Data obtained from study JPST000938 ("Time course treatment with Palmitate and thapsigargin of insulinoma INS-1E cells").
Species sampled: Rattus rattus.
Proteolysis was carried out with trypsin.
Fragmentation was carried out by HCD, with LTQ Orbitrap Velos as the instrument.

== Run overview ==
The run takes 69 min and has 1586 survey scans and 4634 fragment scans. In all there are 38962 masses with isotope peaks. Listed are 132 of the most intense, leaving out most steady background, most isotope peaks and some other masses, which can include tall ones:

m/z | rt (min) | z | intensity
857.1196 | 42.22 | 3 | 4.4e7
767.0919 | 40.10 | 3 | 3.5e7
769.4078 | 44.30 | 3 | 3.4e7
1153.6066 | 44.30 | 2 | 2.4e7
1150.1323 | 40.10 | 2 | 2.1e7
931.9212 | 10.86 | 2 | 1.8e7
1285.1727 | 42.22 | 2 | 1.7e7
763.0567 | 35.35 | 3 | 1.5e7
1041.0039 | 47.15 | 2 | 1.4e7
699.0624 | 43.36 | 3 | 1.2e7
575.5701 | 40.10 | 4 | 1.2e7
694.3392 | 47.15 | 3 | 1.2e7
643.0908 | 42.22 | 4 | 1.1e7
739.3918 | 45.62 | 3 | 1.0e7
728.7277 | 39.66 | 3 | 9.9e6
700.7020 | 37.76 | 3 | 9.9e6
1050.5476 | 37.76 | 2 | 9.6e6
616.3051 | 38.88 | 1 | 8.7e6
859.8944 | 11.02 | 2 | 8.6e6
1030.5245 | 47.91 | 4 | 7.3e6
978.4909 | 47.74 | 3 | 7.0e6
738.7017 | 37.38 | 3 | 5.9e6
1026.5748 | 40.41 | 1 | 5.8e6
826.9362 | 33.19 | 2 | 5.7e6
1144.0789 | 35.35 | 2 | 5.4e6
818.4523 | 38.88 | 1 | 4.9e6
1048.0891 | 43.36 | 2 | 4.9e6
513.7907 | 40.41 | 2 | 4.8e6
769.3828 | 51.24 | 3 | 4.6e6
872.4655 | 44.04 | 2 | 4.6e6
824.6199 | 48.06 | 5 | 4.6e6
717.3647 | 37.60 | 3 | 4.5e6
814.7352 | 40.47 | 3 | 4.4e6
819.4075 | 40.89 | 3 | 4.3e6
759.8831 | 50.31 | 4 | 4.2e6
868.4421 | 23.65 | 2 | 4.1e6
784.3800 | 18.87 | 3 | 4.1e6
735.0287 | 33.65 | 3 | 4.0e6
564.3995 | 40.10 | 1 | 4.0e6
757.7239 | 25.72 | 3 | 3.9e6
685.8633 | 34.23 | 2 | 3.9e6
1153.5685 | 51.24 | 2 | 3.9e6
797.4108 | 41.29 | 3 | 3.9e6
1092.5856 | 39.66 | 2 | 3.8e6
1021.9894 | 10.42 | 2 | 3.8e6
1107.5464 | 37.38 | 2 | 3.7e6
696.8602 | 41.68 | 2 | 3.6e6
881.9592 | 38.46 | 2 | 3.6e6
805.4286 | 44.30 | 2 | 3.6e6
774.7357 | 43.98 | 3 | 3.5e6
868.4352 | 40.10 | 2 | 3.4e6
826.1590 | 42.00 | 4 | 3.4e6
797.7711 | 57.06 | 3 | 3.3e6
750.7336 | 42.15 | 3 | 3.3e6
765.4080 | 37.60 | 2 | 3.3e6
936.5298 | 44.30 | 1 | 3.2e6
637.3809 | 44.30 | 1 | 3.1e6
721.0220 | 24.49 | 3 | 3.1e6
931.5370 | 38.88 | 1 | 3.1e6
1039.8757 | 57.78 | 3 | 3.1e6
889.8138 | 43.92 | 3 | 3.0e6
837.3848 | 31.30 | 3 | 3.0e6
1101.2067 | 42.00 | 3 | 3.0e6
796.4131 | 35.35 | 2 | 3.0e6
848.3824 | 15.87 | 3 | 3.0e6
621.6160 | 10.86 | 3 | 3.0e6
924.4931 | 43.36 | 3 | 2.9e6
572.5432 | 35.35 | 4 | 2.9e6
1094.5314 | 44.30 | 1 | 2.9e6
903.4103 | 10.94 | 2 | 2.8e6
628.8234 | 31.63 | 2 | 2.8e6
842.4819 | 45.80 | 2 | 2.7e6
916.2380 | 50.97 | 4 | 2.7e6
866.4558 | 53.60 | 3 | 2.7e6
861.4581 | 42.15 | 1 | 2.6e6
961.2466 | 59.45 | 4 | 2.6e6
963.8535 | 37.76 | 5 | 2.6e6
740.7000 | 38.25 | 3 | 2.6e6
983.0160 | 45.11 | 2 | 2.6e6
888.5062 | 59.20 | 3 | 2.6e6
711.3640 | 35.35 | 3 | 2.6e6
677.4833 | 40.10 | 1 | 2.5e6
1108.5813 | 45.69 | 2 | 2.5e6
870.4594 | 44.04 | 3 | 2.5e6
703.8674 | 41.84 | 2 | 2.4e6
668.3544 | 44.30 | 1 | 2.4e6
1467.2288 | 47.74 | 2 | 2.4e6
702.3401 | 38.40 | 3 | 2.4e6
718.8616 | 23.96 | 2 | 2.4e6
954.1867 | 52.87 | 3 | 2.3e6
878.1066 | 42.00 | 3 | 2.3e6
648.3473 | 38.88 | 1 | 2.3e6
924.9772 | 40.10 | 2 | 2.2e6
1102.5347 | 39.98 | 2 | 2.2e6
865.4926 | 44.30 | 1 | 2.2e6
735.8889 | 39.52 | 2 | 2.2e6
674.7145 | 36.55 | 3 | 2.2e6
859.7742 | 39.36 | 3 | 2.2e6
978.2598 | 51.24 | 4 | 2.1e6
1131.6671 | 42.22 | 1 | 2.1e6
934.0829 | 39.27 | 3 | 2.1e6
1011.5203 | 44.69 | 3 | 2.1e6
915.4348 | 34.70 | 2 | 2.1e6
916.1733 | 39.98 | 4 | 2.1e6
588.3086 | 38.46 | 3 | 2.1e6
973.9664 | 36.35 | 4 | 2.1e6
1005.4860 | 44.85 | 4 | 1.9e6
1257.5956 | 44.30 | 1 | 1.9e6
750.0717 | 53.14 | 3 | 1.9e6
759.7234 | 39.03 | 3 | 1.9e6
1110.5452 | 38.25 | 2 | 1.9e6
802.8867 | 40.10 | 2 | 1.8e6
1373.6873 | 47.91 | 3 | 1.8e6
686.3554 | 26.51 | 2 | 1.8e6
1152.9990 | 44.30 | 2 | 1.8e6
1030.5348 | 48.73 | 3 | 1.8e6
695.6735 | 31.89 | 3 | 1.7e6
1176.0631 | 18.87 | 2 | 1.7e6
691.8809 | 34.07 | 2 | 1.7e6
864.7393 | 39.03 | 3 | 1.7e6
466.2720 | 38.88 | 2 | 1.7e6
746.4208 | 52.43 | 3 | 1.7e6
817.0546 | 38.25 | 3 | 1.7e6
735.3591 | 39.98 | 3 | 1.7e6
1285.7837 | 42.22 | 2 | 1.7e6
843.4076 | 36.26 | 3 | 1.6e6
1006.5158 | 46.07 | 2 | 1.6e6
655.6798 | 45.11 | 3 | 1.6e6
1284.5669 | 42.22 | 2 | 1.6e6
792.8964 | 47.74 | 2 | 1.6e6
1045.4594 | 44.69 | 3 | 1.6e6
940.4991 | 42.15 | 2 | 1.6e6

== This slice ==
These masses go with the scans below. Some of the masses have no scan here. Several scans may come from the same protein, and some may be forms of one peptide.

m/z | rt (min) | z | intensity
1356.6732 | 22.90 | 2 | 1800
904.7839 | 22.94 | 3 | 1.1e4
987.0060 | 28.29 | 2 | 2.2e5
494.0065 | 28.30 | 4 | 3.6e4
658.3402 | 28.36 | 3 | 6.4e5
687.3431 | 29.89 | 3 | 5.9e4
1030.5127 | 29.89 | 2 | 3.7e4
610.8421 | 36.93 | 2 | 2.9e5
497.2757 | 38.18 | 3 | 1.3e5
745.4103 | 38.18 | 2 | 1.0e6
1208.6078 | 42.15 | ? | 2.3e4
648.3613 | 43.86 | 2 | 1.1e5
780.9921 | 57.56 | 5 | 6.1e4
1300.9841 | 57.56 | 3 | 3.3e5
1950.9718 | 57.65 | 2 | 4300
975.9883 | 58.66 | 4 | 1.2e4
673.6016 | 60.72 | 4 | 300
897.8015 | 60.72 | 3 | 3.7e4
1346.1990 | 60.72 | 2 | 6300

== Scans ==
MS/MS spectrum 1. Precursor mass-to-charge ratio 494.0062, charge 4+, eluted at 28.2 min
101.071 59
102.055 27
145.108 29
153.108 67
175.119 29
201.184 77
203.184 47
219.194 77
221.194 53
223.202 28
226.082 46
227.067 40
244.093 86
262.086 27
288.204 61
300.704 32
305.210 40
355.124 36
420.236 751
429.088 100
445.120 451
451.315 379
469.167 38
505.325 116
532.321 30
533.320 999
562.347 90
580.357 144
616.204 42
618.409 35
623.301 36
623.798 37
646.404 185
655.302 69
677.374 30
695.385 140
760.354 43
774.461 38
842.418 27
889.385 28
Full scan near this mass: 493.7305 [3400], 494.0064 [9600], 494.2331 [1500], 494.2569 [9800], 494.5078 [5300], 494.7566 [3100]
Possible peptides:
  [iTRAQ8plex]-DLIQDQNM[Oxidation]DEK[iTRAQ8plex], confident
Peak identities:
ion	m/z
Imm-Q	101.071
Imm-E	102.055
int QD	244.093
int NM[Oxidation]	262.086
intact tag	305.210
b1	420.236
y1	451.315
a2	505.325
b2	533.320
y2-H2O	562.347
y2	580.357
a3	618.409
b3	646.404
y8-H2O 2+	655.302
y3-H2O	677.374
y3	695.385
b4	774.461
y4	842.418

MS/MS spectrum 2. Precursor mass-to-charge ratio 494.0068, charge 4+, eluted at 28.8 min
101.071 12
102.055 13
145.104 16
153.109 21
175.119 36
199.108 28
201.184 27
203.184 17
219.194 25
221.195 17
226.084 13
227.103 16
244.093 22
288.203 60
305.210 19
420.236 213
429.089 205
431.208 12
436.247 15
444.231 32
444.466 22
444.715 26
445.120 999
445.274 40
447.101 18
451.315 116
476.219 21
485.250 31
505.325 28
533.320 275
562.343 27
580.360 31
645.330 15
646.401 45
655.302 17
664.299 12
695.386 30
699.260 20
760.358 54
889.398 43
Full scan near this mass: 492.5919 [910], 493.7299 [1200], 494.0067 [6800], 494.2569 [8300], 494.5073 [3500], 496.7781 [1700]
Same precursor as scan 1. The peaks in common include scan 1's b1, b2, b3, y1, y2 and y3.
Possible peptides:
  [iTRAQ8plex]-DLIQDQNM[Oxidation]DEK[iTRAQ8plex], confident
Peak identities:
ion	m/z
Imm-Q	101.071
Imm-E	102.055
intact tag	305.210
b1	420.236
y1	451.315
a2	505.325
b2	533.320
y2-H2O	562.343
y2	580.360
b3	646.401
y8-H2O 2+	655.302
y8 2+	664.299
y3	695.386

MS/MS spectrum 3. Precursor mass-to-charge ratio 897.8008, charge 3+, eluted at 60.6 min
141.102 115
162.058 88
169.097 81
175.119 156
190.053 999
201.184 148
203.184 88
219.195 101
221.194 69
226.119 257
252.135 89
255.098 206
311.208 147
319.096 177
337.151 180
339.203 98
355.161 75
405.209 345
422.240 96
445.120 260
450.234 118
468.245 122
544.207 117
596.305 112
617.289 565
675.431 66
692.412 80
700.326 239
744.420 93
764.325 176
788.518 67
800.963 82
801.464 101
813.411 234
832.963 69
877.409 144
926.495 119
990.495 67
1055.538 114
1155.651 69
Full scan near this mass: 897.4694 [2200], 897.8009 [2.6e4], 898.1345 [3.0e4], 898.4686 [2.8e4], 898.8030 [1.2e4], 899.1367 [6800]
Possible peptides:
  [Acetyl]-M[Oxidation]EPAGLEQILK[iTRAQ8plex]ELLM[Oxidation]PDTER, confident
Peak identities:
ion	m/z
int PA-CO	141.102
a1	162.058
int PA	169.097
y1	175.119
b1	190.053
int PAG	226.119
b2-CH4SO	255.098
b2	319.096
int PAGL	339.203
int EPAG	355.161
y3	405.209
int PAGLE	468.245
b5	544.207
int PAGLEQ	596.305
y5	617.289
int LK[iTRAQ8plex]E	675.431
y6-CH4SO	700.326
y6	764.325
int ILK[iTRAQ8plex]E	788.518
y11-CH4SO 2+	800.963
y11-CH4SO 2+ iso1	801.464
y7-CH4SO	813.411
y11 2+	832.963
y7	877.409
y8-CH4SO	926.495
y8	990.495
y9-CH4SO	1055.538

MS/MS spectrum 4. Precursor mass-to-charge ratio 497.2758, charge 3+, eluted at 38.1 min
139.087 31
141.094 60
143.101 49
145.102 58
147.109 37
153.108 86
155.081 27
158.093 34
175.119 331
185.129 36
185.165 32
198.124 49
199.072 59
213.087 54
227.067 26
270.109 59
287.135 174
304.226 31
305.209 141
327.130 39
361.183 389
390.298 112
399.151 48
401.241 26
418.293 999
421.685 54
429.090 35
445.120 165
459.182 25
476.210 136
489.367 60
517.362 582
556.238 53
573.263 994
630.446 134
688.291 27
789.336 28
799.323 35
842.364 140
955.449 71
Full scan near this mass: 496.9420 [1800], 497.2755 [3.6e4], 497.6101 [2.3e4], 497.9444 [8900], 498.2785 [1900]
Possible peptides:
  [iTRAQ8plex]-IVLATDPDADR, confident
Peak identities:
ion	m/z
y1-NH3	158.093
y1	175.119
int LA	185.129
int DP	213.087
y5 2+	287.135
intact tag	305.209
y3	361.183
a1	390.298
int DPDA	399.151
b1	418.293
y8-H2O 2+	421.685
y4-NH3	459.182
y4	476.210
a2	489.367
b2	517.362
y5-NH3	556.238
y5	573.263
b3	630.446
y6	688.291
y7	789.336
y8-H2O	842.364
y9-H2O	955.449

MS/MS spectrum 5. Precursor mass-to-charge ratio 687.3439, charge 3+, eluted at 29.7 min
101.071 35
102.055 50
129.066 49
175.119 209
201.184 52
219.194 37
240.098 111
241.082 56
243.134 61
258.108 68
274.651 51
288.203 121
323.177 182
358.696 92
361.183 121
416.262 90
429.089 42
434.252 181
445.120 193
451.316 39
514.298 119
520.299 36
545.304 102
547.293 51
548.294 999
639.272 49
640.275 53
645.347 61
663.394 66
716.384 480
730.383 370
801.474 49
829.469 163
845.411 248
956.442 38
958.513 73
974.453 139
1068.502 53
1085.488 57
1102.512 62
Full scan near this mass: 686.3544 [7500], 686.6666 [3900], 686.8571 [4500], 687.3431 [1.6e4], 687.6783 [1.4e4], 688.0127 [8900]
Possible peptides:
  [iTRAQ8plex]-ENPALEQEN[Deamidated]GQEQLR, confident
Peak identities:
ion	m/z
Imm-Q	101.071
Imm-E	102.055
y1	175.119
int EQ-H2O	240.098
int LE	243.134
int EQ	258.108
y2	288.203
y3	416.262
b1	434.252
a2	520.299
y4	545.304
b2	548.294
b3	645.347
b4	716.384
y6	730.383
a5	801.474
b5	829.469
y7	845.411
y8-H2O	956.442
b6	958.513
y8	974.453
y9-NH3	1085.488
y9	1102.512

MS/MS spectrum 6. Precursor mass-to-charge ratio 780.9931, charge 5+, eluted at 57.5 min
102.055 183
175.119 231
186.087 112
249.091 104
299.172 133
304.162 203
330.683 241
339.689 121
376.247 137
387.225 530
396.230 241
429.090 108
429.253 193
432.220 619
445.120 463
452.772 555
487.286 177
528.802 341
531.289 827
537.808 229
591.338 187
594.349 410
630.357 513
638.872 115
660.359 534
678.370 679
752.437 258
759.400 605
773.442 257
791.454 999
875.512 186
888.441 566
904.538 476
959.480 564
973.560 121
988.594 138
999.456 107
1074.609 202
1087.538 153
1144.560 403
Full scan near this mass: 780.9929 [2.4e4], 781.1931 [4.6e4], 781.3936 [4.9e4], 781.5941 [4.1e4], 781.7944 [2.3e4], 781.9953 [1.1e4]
Possible peptides:
  [iTRAQ8plex]-ASGASILSTLANLEGEETFEATM[Oxidation]LGQAEEVVQER, fairly confident
Peak identities:
ion	m/z
Imm-E	102.055
y1	175.119
int AN	186.087
int TM[Oxidation]	249.091
int LAN	299.172
y2	304.162
b1	376.247
y3	432.220
y4	531.289
b4	591.338
y5	630.357
b5-H2O	660.359
b5	678.370
y6	759.400
b6-H2O	773.442
b6	791.454
y7	888.441
b7	904.538
y8	959.480
b8-H2O	973.560
b9-H2O	1074.609
y9	1087.538
y10	1144.560

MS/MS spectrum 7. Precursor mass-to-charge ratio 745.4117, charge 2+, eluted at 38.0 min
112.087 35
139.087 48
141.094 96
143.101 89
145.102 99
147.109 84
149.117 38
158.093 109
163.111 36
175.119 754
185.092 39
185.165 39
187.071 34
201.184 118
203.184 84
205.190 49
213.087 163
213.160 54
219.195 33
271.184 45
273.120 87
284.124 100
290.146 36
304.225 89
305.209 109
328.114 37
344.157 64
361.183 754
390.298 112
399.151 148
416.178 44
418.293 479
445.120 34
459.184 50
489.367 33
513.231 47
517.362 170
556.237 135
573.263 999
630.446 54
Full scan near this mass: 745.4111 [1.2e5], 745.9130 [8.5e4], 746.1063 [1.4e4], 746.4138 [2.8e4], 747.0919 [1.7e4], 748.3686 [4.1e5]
Same neutral mass as scan 4, in a different charge state and at about the same time. Recurring here: that scan's b1, b2, b3, y1, y3 and y5.
Possible peptides:
  [iTRAQ8plex]-IVLATDPDADR, confident
Peak identities:
ion	m/z
Imm-R-NH3	112.087
y1-NH3	158.093
y1	175.119
int DP-CO	185.092
int VL-CO	185.165
int DA	187.071
int DP	213.087
int VL	213.160
y2-NH3	273.120
int PDA	284.124
y2	290.146
intact tag	305.209
int DPD	328.114
y3-NH3	344.157
y3	361.183
a1	390.298
int DPDA	399.151
b1	418.293
y4-NH3	459.184
a2	489.367
b2	517.362
y5-NH3	556.237
y5	573.263
b3	630.446

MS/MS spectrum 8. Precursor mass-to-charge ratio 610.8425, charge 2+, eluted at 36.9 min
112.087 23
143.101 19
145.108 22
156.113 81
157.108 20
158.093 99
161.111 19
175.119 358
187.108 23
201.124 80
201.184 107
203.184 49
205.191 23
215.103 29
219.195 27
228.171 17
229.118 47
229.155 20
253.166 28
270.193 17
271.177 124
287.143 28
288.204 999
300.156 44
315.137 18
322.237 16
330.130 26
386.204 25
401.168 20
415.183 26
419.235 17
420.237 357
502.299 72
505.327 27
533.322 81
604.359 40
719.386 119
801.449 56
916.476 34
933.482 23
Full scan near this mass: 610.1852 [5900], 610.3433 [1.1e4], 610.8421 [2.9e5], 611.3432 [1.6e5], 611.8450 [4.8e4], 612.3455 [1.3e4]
Possible peptides:
  [iTRAQ8plex]-DLADVDLR, confident
Peak identities:
ion	m/z
Imm-R-NH3	112.087
y1-H2O	157.108
y1-NH3	158.093
y1	175.119
int DV-CO	187.108
int DL-CO	201.124
int DV	215.103
int DL	229.118
y2-H2O	270.193
y2-NH3	271.177
y2	288.204
y5-H2O 2+	300.156
int DVD	330.130
y3-NH3	386.204
int ADVD	401.168
b1	420.237
y4	502.299
a2	505.327
b2	533.322
b3	604.359
b4	719.386
y7	801.449
b6	933.482

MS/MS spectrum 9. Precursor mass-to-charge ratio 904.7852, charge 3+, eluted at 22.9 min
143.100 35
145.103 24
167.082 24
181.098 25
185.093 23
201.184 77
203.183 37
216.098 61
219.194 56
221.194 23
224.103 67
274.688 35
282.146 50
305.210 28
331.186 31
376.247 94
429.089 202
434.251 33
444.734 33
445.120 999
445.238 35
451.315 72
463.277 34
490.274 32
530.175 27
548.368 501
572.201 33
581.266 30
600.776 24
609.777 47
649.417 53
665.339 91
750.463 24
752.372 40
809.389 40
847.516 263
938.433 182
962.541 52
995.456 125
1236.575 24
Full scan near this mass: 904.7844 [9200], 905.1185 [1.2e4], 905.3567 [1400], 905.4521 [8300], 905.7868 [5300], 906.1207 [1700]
Possible peptides:
  [iTRAQ8plex]-ASSDSGEGPSGVASQEDPTTPK[iTRAQ8plex], confident
Peak identities:
ion	m/z
int PS-H2O	167.082
int PS	185.093
int SQ	216.098
y2 2+	274.688
intact tag	305.210
b1	376.247
y1	451.315
b2	463.277
y2	548.368
y3	649.417
b4	665.339
y4	750.463
b5	752.372
b6	809.389
y5	847.516
b7	938.433
y6	962.541
b8	995.456

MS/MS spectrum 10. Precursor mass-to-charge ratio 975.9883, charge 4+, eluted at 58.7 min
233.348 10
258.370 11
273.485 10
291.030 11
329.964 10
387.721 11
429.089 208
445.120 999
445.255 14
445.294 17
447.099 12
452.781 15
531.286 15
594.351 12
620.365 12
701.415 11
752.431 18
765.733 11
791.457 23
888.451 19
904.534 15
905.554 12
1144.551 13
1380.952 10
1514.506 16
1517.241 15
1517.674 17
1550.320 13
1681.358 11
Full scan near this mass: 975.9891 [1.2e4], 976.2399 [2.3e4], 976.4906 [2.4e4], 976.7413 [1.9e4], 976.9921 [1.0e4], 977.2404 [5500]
Same neutral mass as scan 6, at another charge. Shared peaks include that scan's b6, b7, y4, y7 and y10.
Possible peptides:
  [iTRAQ8plex]-ASGASILSTLANLEGEETFEATM[Oxidation]LGQAEEVVQER, tentative
Peak identities:
ion	m/z
y4	531.286
b6	791.457
y7	888.451
b7	904.534
y10	1144.551

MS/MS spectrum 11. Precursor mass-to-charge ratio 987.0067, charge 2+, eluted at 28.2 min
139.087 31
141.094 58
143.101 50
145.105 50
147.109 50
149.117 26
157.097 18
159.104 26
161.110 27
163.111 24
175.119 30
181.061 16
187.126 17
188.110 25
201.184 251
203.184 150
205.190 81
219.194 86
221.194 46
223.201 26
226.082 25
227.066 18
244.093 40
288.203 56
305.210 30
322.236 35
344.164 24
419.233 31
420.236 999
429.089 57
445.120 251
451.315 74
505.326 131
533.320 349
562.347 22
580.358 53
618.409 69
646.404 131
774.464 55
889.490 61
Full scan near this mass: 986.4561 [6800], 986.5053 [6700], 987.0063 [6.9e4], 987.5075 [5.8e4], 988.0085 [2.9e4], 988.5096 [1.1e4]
The same neutral mass as scan 2, in a different charge state. Recurring here: scan 2's b1, b2, b3, y1 and y2.
Possible peptides:
  [iTRAQ8plex]-DLIQDQNM[Oxidation]DEK[iTRAQ8plex], confident
Peak identities:
ion	m/z
int QD	244.093
intact tag	305.210
b1	420.236
y1	451.315
a2	505.326
b2	533.320
y2-H2O	562.347
y2	580.358
a3	618.409
b3	646.404
b4	774.464
b5	889.490

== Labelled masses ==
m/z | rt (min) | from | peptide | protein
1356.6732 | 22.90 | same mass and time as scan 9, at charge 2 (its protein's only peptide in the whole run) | [iTRAQ8plex]-ASSDSGEGPSGVASQEDPTTPK[iTRAQ8plex] | Daxx (rests on one peptide)
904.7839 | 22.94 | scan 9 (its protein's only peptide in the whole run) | [iTRAQ8plex]-ASSDSGEGPSGVASQEDPTTPK[iTRAQ8plex] | Daxx (rests on one peptide)
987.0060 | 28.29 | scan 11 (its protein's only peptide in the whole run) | [iTRAQ8plex]-DLIQDQNM[Oxidation]DEK[iTRAQ8plex] | Pnn (rests on one peptide)
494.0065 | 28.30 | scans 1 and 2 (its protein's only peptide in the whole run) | [iTRAQ8plex]-DLIQDQNM[Oxidation]DEK[iTRAQ8plex] | Pnn (rests on one peptide)
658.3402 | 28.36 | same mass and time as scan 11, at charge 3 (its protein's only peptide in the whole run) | [iTRAQ8plex]-DLIQDQNM[Oxidation]DEK[iTRAQ8plex] | Pnn (rests on one peptide)
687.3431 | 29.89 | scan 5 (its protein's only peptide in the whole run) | [iTRAQ8plex]-ENPALEQEN[Deamidated]GQEQLR | Gprin3 (rests on one peptide)
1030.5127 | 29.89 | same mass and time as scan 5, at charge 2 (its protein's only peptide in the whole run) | [iTRAQ8plex]-ENPALEQEN[Deamidated]GQEQLR | Gprin3 (rests on one peptide)
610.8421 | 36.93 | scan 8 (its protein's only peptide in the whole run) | [iTRAQ8plex]-DLADVDLR | Arhgap35 (rests on one peptide)
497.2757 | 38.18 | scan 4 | [iTRAQ8plex]-IVLATDPDADR | Pgm2l1
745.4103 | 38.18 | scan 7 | [iTRAQ8plex]-IVLATDPDADR | Pgm2l1
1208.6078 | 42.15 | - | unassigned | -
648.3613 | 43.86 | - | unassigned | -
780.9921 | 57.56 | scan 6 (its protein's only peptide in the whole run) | [iTRAQ8plex]-ASGASILSTLANLEGEETFEATM[Oxidation]LGQAEEVVQER | Tcp1 (rests on one peptide)
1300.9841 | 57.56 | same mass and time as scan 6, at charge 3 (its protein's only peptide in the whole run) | [iTRAQ8plex]-ASGASILSTLANLEGEETFEATM[Oxidation]LGQAEEVVQER | Tcp1 (rests on one peptide)
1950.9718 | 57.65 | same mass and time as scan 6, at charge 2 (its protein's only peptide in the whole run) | [iTRAQ8plex]-ASGASILSTLANLEGEETFEATM[Oxidation]LGQAEEVVQER | Tcp1 (rests on one peptide)
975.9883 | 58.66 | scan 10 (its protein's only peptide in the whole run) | [iTRAQ8plex]-ASGASILSTLANLEGEETFEATM[Oxidation]LGQAEEVVQER (uncertain) | Tcp1, if the peptide is right (rests on one peptide)
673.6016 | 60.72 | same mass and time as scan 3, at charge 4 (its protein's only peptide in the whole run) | [Acetyl]-M[Oxidation]EPAGLEQILK[iTRAQ8plex]ELLM[Oxidation]PDTER | Ipo4 (rests on one peptide)
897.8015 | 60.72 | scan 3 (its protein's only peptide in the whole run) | [Acetyl]-M[Oxidation]EPAGLEQILK[iTRAQ8plex]ELLM[Oxidation]PDTER | Ipo4 (rests on one peptide)
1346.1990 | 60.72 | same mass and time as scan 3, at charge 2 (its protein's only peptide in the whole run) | [Acetyl]-M[Oxidation]EPAGLEQILK[iTRAQ8plex]ELLM[Oxidation]PDTER | Ipo4 (rests on one peptide)